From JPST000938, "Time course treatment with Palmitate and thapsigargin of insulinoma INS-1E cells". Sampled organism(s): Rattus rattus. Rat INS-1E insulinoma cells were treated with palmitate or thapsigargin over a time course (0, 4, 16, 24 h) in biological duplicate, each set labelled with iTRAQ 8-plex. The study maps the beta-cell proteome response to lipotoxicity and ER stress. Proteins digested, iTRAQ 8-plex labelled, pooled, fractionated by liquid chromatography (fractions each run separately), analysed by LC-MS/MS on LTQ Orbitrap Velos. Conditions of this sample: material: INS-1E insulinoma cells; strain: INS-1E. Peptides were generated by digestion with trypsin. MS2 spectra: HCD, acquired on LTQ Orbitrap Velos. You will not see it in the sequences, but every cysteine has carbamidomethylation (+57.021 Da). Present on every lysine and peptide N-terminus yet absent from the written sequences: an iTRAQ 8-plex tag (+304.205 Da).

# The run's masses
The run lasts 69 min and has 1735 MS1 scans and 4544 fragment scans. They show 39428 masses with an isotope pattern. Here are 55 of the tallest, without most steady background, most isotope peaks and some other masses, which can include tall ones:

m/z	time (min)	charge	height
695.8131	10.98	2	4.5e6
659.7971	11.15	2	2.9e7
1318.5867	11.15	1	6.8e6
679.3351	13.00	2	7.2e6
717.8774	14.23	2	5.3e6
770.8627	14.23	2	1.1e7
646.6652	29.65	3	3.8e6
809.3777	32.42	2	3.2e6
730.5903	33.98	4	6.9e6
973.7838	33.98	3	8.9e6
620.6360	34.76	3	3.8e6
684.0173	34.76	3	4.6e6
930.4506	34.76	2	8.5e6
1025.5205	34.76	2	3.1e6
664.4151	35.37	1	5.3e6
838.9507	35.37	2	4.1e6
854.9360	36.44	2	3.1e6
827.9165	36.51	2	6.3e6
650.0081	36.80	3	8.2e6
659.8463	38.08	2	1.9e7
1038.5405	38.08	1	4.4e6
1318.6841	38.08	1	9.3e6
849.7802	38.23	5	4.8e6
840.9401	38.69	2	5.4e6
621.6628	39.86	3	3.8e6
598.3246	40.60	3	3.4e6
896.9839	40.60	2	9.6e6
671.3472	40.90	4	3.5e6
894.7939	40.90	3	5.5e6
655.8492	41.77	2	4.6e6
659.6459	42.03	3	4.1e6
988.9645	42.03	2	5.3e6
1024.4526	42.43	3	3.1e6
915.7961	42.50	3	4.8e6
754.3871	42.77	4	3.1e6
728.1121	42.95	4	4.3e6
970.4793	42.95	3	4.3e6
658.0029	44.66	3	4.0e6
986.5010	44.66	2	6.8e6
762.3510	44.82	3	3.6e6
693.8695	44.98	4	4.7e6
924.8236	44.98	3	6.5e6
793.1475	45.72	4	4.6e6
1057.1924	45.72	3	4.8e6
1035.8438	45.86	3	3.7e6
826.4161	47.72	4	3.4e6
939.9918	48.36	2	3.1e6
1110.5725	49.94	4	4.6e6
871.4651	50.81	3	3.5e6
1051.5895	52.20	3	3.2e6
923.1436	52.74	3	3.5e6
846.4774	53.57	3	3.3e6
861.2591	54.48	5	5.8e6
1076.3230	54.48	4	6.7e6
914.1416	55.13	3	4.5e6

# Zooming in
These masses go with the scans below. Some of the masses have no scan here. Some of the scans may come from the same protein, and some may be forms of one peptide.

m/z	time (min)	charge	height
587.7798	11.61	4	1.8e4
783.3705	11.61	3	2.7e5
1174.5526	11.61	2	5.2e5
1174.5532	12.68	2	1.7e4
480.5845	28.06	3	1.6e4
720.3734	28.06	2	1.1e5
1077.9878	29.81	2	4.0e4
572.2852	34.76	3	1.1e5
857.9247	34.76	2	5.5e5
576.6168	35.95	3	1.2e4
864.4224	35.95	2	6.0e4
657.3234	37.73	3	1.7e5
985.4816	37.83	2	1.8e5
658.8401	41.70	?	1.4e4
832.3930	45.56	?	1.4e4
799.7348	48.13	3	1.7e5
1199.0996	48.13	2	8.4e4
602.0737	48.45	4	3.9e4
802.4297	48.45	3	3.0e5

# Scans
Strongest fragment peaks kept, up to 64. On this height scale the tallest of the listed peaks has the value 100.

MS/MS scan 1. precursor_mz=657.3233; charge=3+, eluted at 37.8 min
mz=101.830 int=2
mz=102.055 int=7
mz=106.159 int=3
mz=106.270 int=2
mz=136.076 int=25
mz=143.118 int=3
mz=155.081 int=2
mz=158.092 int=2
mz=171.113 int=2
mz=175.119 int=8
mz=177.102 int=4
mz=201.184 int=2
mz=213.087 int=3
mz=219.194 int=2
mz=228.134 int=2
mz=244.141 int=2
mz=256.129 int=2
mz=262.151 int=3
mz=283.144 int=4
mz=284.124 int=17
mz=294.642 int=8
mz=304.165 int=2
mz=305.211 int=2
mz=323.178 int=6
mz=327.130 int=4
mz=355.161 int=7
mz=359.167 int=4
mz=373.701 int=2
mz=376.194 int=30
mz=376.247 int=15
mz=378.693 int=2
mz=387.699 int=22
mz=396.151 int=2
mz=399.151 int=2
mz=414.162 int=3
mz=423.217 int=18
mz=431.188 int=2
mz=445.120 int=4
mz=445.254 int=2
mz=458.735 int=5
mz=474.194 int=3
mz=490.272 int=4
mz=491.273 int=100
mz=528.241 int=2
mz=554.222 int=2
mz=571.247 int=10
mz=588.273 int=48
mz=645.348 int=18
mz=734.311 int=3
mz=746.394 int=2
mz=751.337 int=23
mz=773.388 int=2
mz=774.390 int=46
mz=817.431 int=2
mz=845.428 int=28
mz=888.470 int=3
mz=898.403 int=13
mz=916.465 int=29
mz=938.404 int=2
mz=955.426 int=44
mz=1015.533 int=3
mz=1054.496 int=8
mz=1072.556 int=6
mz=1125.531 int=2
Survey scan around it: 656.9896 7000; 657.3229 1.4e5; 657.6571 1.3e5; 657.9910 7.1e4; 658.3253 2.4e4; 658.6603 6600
Leading candidate: ADPGEAAVGFYPDNSR
Certainty: near certain, 99%
Protein: Ankyrin repeat and LEM domain-containing protein 2 (Ankle2, Q7TP65, Rattus norvegicus)
Peak labels:
immonium E	102.055
immonium Y	136.076
int AV-CO	143.118
int PG	155.081
y1-NH3	158.092
int AV	171.113
y1	175.119
int DP	213.087
int AVG	228.134
y2-H2O	244.141
y2	262.151
int PGE	284.124
y5 2+	294.642
int VGF	304.165
tag ion	305.211
int PDN	327.130
int PGEA	355.161
y3-NH3	359.167
y3	376.194
b1	376.247
int DPGE	399.151
int PDNS	414.162
y4-NH3	474.194
b2	491.273
y5-NH3	571.247
y5	588.273
b4	645.348
y6-NH3	734.311
a5	746.394
y6	751.337
b5	774.390
a6	817.431
b6	845.428
a7	888.470
y7	898.403
b7	916.465
y8-NH3	938.404
y8	955.426
b8	1015.533
y9	1054.496
b9	1072.556
y10	1125.531

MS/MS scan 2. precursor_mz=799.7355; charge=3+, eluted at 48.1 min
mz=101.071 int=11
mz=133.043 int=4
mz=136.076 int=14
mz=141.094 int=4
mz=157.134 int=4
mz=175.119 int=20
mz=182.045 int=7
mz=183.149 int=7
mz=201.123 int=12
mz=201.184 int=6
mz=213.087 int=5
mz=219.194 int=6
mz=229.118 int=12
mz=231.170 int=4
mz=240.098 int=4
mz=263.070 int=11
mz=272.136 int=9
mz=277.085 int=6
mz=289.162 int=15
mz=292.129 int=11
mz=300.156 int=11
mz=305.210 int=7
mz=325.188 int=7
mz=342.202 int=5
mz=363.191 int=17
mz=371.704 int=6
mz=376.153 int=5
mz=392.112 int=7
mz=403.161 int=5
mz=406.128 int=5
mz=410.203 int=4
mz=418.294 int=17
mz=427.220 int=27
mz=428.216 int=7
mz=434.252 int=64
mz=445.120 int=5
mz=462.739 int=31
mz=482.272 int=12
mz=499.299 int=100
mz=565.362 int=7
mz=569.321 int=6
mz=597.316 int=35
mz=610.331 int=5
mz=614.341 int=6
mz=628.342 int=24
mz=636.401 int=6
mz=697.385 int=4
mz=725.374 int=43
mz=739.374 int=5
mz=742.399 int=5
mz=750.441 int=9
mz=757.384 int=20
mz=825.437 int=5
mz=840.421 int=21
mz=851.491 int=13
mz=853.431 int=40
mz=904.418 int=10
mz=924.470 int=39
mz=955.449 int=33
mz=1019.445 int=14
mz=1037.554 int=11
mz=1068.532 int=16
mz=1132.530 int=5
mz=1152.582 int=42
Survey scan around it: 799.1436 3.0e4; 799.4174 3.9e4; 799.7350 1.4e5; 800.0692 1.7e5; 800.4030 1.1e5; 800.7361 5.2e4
Leading candidate: EYQQALDILDM(ox)EEPINR
Certainty: near certain, 99%
Protein: CDC16 cell division cycle 16 homolog (S. cerevisiae) (Cdc16, Q4V884, Rattus norvegicus)
Peak labels:
immonium Q	101.071
immonium Y	136.076
y1	175.119
int LD-CO	201.123
int LD	229.118
int DM(ox)	263.070
y2-NH3	272.136
int M(ox)E	277.085
y2	289.162
int YQ	292.129
int ALD	300.156
tag ion	305.210
int PIN	325.188
int LDI	342.202
int LDM(ox)	376.153
int DM(ox)E	392.112
int M(ox)EE	406.128
int QALD	428.216
b1	434.252
y4-NH3	482.272
y4	499.299
a2	569.321
b2	597.316
y5-H2O	610.331
y5	628.342
a3	697.385
b3	725.374
y6-H2O	739.374
y6	757.384
a4	825.437
y7-CH4SO	840.421
b4	853.431
y7	904.418
b5	924.470
y8-CH4SO	955.449
y8	1019.445
b6	1037.554
y9-CH4SO	1068.532
y9	1132.530
b7	1152.582

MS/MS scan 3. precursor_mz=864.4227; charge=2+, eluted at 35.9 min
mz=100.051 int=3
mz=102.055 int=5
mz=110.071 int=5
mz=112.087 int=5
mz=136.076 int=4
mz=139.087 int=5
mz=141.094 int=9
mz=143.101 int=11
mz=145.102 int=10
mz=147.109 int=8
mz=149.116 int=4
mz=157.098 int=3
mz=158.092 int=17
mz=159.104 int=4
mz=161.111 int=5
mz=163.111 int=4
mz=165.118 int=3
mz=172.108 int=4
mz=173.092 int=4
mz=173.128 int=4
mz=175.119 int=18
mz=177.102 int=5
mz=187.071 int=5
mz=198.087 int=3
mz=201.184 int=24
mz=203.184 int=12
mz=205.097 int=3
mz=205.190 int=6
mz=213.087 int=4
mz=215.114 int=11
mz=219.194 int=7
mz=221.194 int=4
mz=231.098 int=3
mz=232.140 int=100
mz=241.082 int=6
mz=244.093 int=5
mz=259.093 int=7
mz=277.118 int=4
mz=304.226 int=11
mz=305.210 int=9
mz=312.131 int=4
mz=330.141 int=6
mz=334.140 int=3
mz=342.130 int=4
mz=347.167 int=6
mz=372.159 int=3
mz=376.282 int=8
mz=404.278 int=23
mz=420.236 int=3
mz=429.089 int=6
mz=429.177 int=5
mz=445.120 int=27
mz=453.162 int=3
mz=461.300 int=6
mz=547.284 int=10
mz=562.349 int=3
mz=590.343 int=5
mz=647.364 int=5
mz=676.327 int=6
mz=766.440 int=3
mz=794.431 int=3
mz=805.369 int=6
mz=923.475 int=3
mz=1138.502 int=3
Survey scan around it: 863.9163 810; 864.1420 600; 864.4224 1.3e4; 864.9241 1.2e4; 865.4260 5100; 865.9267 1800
Leading candidate: VGEGFEEETVDGR
Certainty: near certain, 99%
Protein: Cellular retinoic acid-binding protein 1 (Crabp1, P62966, Rattus norvegicus)
Peak labels:
immonium E	102.055
immonium R-NH3	112.087
y1-NH3	158.092
y1	175.119
int GF-CO	177.102
int GE	187.071
int GF	205.097
int ET-H2O	213.087
y2-NH3	215.114
int ET	231.098
y2	232.140
int EE-H2O	241.082
int GEG	244.093
int EE	259.093
int FE	277.118
tag ion	305.210
y3-NH3	330.141
int EGF	334.140
y3	347.167
a1	376.282
b1	404.278
b2	461.300
y5	547.284
a3	562.349
b3	590.343
b4	647.364
y6	676.327
a5	766.440
b5	794.431
y7	805.369
b6	923.475
y10	1138.502

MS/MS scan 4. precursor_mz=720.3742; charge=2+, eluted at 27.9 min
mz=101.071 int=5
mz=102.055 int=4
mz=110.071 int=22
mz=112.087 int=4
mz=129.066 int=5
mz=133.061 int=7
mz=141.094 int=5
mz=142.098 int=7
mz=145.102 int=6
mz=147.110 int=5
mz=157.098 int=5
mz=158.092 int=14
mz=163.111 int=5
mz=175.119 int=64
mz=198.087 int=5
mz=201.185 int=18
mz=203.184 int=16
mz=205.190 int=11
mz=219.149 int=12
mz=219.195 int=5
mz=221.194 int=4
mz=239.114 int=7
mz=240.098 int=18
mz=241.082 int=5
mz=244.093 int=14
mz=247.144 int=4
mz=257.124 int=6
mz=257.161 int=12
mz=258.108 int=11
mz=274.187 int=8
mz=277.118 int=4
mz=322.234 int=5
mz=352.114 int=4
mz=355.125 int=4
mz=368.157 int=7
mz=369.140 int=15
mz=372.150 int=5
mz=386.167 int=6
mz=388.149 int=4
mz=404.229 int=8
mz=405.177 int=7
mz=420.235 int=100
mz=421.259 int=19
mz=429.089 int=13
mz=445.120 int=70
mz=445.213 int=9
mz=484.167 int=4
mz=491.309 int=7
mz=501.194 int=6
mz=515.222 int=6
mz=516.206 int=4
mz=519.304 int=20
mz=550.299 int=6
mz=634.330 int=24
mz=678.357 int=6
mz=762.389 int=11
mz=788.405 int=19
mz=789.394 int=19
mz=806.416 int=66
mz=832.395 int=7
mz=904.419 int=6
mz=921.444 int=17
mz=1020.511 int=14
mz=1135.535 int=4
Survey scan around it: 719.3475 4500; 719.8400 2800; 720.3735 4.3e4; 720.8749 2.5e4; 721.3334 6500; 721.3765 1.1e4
Leading candidate: DVN(deam)QQEFVR
Certainty: near certain, 99%
Protein: Small ribosomal subunit protein eS19 (Rps19, P17074, Rattus norvegicus)
Peak labels:
immonium Q	101.071
immonium E	102.055
immonium R-NH3	112.087
y1-NH3	158.092
y1	175.119
int FV-CO	219.149
int QE-H2O	240.098
int N(deam)Q	244.093
int FV	247.144
int QQ	257.124
y2-NH3	257.161
int QE	258.108
y2	274.187
int EF	277.118
int QQE-H2O	368.157
int N(deam)QQ	372.150
int QQE	386.167
y3-NH3	404.229
int QEF	405.177
b1	420.235
y3	421.259
a2	491.309
int N(deam)QQE	501.194
b2	519.304
y4	550.299
b3	634.330
y5	678.357
b4	762.389
y6-H2O	788.405
y6-NH3	789.394
y6	806.416
y7-NH3	904.419
y7	921.444
y8	1020.511

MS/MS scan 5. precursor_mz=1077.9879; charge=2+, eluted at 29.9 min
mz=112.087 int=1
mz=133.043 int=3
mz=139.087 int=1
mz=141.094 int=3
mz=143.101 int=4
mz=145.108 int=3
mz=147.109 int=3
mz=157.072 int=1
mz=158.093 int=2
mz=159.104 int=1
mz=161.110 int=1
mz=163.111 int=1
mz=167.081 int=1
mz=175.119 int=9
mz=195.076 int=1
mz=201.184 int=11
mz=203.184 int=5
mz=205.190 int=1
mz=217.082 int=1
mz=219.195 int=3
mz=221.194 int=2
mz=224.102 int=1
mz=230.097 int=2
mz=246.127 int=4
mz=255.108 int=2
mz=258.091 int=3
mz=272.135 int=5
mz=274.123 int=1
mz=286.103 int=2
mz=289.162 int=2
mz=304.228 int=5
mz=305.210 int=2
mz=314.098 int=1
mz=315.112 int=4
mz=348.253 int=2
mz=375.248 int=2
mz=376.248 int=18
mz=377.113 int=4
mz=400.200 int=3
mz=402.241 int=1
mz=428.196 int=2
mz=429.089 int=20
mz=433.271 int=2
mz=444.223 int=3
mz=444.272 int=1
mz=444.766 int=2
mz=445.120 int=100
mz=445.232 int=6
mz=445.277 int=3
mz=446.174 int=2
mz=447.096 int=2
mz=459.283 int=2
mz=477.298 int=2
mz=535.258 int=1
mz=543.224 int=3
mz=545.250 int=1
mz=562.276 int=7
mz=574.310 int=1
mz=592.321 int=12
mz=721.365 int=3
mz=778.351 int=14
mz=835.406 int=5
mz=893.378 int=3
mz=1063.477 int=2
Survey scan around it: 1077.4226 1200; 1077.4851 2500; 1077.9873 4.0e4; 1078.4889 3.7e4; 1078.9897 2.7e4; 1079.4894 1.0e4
Leading candidate: ATDENPCGIDSECINR
Certainty: near certain, 99%
Protein: Histone-lysine N-methyltransferase, H3 lysine-36 specific (Nsd1, A0A8I6AMN8, Rattus norvegicus)
Peak labels:
immonium R-NH3	112.087
immonium C(cam)	133.043
y1-NH3	158.093
y1	175.119
y2-NH3	272.135
y2	289.162
tag ion	305.210
int PCG	315.112
a1	348.253
b1	376.248
int SEC	377.113
y3	402.241
int PCGI	428.196
int CGID	446.174
b2-H2O	459.283
b2	477.298
int PCGID	543.224
y4-NH3	545.250
y4	562.276
b3-H2O	574.310
b3	592.321
b4	721.365
y6	778.351
b5	835.406
y7	893.378
y9	1063.477

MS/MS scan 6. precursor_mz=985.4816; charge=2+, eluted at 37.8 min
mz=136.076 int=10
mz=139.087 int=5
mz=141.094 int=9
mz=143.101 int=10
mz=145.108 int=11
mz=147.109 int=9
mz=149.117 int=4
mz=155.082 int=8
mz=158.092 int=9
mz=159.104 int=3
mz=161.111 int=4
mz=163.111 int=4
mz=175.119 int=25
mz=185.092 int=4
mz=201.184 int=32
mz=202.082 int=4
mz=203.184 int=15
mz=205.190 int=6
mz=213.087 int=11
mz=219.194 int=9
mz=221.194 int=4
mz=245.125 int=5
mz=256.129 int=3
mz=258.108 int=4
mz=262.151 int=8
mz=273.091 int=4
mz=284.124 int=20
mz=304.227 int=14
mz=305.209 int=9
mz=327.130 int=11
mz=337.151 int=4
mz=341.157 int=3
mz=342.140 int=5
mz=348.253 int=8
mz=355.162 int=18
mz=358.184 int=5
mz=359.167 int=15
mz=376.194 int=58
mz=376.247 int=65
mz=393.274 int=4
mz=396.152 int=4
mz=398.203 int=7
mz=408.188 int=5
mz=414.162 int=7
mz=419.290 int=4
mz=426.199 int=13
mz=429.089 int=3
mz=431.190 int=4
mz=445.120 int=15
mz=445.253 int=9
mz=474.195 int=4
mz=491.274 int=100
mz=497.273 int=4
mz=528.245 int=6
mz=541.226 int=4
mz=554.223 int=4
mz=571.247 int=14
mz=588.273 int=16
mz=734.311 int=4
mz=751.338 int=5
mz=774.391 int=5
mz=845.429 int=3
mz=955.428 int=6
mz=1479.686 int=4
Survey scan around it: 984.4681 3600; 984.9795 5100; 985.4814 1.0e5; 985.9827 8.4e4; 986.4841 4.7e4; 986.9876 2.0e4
Same neutral mass as scan 1, at another charge and at about the same time. Recurring here: scan 1's b5, b6, y1, y2, y3, y5, y6 and y8.
Leading candidate: ADPGEAAVGFYPDNSR
Certainty: near certain, 99%
Protein: Ankyrin repeat and LEM domain-containing protein 2 (Ankle2, Q7TP65, Rattus norvegicus)
Peak labels:
immonium Y	136.076
int PG	155.082
y1-NH3	158.092
y1	175.119
int DP-CO	185.092
int NS	202.082
int DP	213.087
y2-NH3	245.125
int GEA	258.108
y2	262.151
int PGE	284.124
tag ion	305.209
int PDN	327.130
a1	348.253
int PGEA	355.162
y3-H2O	358.184
y3-NH3	359.167
y3	376.194
b1	376.247
int FYP	408.188
int PDNS	414.162
int PGEAA	426.199
y4-NH3	474.195
b2	491.274
y5-NH3	571.247
y5	588.273
y6-NH3	734.311
y6	751.338
b5	774.391
b6	845.429
y8	955.428

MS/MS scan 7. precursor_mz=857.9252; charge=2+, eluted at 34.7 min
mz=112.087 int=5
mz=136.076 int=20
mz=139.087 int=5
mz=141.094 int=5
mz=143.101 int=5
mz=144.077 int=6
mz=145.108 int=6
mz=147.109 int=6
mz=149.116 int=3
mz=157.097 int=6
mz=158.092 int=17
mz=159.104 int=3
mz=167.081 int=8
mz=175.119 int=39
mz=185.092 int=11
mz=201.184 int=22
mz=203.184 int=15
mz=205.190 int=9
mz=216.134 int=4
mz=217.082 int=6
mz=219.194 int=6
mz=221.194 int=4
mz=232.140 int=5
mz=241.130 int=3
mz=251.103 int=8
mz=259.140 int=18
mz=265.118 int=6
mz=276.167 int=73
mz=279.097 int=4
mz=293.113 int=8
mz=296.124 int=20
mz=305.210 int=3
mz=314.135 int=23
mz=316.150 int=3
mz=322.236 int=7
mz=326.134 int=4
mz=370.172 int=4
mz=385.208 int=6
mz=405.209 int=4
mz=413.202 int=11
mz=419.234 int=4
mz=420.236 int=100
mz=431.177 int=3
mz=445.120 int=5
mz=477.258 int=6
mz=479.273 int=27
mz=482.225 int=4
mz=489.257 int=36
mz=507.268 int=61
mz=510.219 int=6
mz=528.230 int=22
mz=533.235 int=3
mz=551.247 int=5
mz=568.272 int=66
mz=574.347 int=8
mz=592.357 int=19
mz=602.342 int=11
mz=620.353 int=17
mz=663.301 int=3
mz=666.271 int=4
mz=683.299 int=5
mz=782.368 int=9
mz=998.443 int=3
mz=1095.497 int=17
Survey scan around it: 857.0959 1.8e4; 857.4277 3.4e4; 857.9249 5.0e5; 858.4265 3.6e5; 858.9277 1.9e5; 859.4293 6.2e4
Leading candidate: DSIPSEVDYETR
Certainty: near certain, 99%
Protein: ubiquitinyl hydrolase 1 (Usp24, A0A8I6A2B7, Rattus norvegicus)
Peak labels:
immonium R-NH3	112.087
immonium Y	136.076
int PS-CO	157.097
y1-NH3	158.092
int PS-H2O	167.081
y1	175.119
int PS	185.092
int SE	217.082
int DY-CO	251.103
y2-NH3	259.140
int YE-CO	265.118
y2	276.167
int DY	279.097
int YE	293.113
int PSE-H2O	296.124
tag ion	305.210
int PSE	314.135
int SEV	316.150
int SIPS	385.208
y3	405.209
int PSEV	413.202
b1	420.236
int SEVD	431.177
a2	479.273
b2-H2O	489.257
b2	507.268
int PSEVD	528.230
y4-NH3	551.247
y4	568.272
a3	592.357
b3-H2O	602.342
b3	620.353
y5-NH3	666.271
y5	683.299
y6	782.368
y8	998.443
y9	1095.497

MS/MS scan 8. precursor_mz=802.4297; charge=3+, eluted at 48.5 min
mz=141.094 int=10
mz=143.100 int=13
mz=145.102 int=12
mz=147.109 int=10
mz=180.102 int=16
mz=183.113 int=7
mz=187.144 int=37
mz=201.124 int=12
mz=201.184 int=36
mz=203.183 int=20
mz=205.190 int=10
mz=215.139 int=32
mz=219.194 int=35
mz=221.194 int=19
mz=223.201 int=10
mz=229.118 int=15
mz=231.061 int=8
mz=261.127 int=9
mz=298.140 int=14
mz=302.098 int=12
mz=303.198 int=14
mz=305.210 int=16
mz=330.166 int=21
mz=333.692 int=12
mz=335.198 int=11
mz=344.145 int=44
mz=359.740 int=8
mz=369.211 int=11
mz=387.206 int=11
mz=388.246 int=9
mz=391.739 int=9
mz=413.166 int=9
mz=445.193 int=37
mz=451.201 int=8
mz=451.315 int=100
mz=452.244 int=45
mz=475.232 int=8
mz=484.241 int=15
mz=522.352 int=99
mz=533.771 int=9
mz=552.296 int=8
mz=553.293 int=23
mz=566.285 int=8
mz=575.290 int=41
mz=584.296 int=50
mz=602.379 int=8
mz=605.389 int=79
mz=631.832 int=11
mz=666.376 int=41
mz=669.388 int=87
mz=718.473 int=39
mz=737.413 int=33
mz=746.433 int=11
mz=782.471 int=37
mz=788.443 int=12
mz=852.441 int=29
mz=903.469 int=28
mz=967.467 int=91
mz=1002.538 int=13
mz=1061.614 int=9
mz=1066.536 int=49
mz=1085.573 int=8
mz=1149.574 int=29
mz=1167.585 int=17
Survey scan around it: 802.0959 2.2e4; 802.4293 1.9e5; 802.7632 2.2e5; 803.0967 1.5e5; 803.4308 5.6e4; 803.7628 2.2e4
Leading candidate: M(ox)TLADDVTLDDLIM(ox)AK
Certainty: near certain, 99%
Protein: 26S proteasome regulatory subunit 4 (Psmc1, P62193, Rattus norvegicus)
Peak labels:
int VT-H2O	183.113
int TL-CO	187.144
int VT	201.124
int TL	215.139
int LD	229.118
int DD	231.061
int IM(ox)	261.127
int ADD	302.098
y3-CH4SO 2+	303.198
tag ion	305.210
int TLD	330.166
y3 2+	335.198
int LDD	344.145
y4-CH4SO 2+	359.740
y4 2+	391.739
int TLDD	445.193
y1	451.315
b1	452.244
y2	522.352
b2	553.293
b3-CH4SO	602.379
y3-CH4SO	605.389
b3	666.376
y3	669.388
y4-CH4SO	718.473
b4	737.413
y4	782.471
b5-CH4SO	788.443
b5	852.441
b6-CH4SO	903.469
b6	967.467
b7-CH4SO	1002.538
y7-CH4SO	1061.614
b7	1066.536
b8-H2O	1149.574
b8	1167.585

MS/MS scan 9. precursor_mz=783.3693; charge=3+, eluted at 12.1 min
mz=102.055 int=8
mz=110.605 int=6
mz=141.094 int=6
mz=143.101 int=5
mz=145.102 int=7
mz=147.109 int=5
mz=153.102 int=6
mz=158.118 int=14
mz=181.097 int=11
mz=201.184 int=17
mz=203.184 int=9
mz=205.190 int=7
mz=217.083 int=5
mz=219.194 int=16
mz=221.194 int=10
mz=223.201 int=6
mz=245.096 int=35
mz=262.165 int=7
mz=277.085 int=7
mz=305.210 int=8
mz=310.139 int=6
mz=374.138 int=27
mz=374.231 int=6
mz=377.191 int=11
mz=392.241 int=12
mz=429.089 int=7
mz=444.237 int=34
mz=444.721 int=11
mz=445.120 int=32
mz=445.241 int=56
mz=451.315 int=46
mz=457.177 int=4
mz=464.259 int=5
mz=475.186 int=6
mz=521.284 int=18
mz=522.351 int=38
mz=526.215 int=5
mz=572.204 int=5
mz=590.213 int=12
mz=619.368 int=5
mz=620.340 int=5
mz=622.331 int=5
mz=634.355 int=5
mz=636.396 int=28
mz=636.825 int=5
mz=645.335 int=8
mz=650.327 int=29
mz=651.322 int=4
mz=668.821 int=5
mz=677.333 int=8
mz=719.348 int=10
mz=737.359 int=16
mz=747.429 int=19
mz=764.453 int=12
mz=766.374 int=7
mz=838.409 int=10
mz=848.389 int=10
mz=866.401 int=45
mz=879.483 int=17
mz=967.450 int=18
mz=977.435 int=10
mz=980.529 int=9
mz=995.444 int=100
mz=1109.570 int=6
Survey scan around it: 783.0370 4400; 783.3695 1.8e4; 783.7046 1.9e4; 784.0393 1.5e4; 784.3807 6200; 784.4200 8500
Leading candidate: SEESEEPM(ox)ETDQNAK
Certainty: near certain, 99%
Protein: Heat shock 70 kDa protein 4 (Hspa4, O88600, Rattus norvegicus)
Peak labels:
immonium E	102.055
int ES	217.083
int PM(ox)	245.096
int M(ox)E	277.085
tag ion	305.210
int EPM(ox)	374.138
b1	392.241
y1	451.315
int PM(ox)ET	475.186
b2	521.284
y2	522.351
int PM(ox)ETD	590.213
y3-NH3	619.368
a3	622.331
y3	636.396
y9-CH4SO 2+	645.335
b3	650.327
b3 iso1	651.322
y9-NH3 2+	668.821
y9 2+	677.333
b4-H2O	719.348
b4	737.359
y4-NH3	747.429
y4	764.453
a5	838.409
b5-H2O	848.389
b5	866.401
y5	879.483
a6	967.450
b6-H2O	977.435
y6	980.529
b6	995.444
y7	1109.570

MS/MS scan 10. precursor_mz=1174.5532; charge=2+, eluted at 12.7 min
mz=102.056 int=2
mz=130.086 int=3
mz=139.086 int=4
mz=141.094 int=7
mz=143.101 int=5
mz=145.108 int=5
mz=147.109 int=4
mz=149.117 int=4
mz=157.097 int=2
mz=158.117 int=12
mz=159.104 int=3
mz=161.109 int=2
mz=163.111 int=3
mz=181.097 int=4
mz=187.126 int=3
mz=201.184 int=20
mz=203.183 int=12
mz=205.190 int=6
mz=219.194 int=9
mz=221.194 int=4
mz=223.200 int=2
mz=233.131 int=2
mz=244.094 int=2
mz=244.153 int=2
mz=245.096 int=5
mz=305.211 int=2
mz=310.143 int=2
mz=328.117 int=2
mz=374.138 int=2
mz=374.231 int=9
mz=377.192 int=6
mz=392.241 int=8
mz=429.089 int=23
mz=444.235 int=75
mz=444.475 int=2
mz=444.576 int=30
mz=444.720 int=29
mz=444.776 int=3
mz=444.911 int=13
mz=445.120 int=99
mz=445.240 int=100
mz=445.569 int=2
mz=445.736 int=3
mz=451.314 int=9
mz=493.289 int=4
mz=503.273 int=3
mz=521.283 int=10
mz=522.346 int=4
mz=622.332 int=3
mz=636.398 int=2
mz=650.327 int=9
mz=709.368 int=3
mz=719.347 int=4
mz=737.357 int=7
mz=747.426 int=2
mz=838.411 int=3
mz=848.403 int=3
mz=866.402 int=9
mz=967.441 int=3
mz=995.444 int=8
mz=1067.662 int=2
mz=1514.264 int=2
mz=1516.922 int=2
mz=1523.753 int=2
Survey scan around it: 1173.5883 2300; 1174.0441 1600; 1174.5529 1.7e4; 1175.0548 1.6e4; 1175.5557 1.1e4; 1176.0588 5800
Same neutral mass as scan 9, in a different charge state. Shared peaks include that scan's b2, b3, b4, b5, b6, y1, y2 and y3.
Leading candidate: SEESEEPM(ox)ETDQNAK
Certainty: very likely, 90%
Protein: Heat shock 70 kDa protein 4 (Hspa4, O88600, Rattus norvegicus)
Peak labels:
immonium E	102.056
tag ion	305.211
b1	392.241
y1	451.314
a2	493.289
b2-H2O	503.273
b2	521.283
y2	522.346
a3	622.332
y3	636.398
b3	650.327
a4	709.368
b4-H2O	719.347
b4	737.357
y4-NH3	747.426
a5	838.411
b5-H2O	848.403
b5	866.402
a6	967.441
b6	995.444

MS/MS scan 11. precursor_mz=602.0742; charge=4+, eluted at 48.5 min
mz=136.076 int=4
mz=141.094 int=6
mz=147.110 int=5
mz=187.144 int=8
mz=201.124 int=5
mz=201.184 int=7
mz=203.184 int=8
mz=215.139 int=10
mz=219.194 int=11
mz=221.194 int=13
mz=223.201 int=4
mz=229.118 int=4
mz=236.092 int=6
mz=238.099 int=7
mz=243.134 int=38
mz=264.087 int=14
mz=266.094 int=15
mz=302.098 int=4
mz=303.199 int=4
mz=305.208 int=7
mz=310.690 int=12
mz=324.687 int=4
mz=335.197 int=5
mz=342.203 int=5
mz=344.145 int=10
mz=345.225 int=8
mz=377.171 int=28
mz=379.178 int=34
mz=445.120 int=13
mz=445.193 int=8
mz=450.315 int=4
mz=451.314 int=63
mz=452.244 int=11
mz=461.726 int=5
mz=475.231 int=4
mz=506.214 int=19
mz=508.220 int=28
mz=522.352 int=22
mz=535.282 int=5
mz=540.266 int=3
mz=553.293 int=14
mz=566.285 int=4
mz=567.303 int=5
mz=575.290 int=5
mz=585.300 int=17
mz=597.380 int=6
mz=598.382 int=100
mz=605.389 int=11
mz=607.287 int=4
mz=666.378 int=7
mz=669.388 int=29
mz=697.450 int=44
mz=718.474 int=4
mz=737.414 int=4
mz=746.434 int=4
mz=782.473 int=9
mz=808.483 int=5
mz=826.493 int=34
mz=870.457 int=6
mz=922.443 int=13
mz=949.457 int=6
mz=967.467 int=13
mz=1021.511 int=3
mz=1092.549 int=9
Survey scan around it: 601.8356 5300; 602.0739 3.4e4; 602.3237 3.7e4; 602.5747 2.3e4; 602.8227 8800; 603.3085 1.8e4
Same neutral mass as scan 8, in a different charge state and at about the same time. Shared peaks include scan 8's b3, b4, b6, y1, y2, y3, y3 2+ and y4.
Leading candidate: M(ox)TLADDVTLDDLIM(ox)AK
Certainty: near certain, 99%
Protein: 26S proteasome regulatory subunit 4 (Psmc1, P62193, Rattus norvegicus)
Peak labels:
int ADD	302.098
y3-CH4SO 2+	303.199
tag ion	305.208
y3 2+	335.197
int DLI	342.203
int LDD	344.145
int TLDD	445.193
y1	451.314
b1	452.244
y2	522.352
b2-H2O	535.282
b2	553.293
y3-CH4SO	605.389
b3	666.378
y3	669.388
y4-CH4SO	718.474
b4	737.414
y4	782.473
y13 2+	870.457
b6-H2O	949.457
b6	967.467

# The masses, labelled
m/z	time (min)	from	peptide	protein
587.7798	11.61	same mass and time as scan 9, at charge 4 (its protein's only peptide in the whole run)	SEESEEPM(ox)ETDQNAK	Hspa4 (rests on one peptide)
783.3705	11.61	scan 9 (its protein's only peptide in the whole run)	SEESEEPM(ox)ETDQNAK	Hspa4 (rests on one peptide)
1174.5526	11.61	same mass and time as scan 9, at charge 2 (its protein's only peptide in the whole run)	SEESEEPM(ox)ETDQNAK	Hspa4 (rests on one peptide)
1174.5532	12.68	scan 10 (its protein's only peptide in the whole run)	SEESEEPM(ox)ETDQNAK	Hspa4 (rests on one peptide)
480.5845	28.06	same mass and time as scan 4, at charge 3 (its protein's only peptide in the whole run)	DVN(deam)QQEFVR	Rps19 (rests on one peptide)
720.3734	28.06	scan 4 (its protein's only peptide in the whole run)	DVN(deam)QQEFVR	Rps19 (rests on one peptide)
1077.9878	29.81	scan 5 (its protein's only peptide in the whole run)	ATDENPCGIDSECINR	Nsd1 (rests on one peptide)
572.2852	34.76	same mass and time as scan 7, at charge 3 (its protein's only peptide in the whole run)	DSIPSEVDYETR	Usp24 (rests on one peptide)
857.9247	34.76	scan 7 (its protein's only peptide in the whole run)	DSIPSEVDYETR	Usp24 (rests on one peptide)
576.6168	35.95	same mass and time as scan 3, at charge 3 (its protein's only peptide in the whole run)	VGEGFEEETVDGR	Crabp1 (rests on one peptide)
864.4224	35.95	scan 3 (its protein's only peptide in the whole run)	VGEGFEEETVDGR	Crabp1 (rests on one peptide)
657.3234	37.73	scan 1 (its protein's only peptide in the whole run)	ADPGEAAVGFYPDNSR	Ankle2 (rests on one peptide)
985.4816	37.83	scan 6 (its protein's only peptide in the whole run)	ADPGEAAVGFYPDNSR	Ankle2 (rests on one peptide)
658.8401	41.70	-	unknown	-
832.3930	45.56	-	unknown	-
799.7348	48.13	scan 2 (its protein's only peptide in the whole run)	EYQQALDILDM(ox)EEPINR	Cdc16 (rests on one peptide)
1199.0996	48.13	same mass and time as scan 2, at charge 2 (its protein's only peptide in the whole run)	EYQQALDILDM(ox)EEPINR	Cdc16 (rests on one peptide)
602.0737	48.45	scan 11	M(ox)TLADDVTLDDLIM(ox)AK	Psmc1
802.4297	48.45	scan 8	M(ox)TLADDVTLDDLIM(ox)AK	Psmc1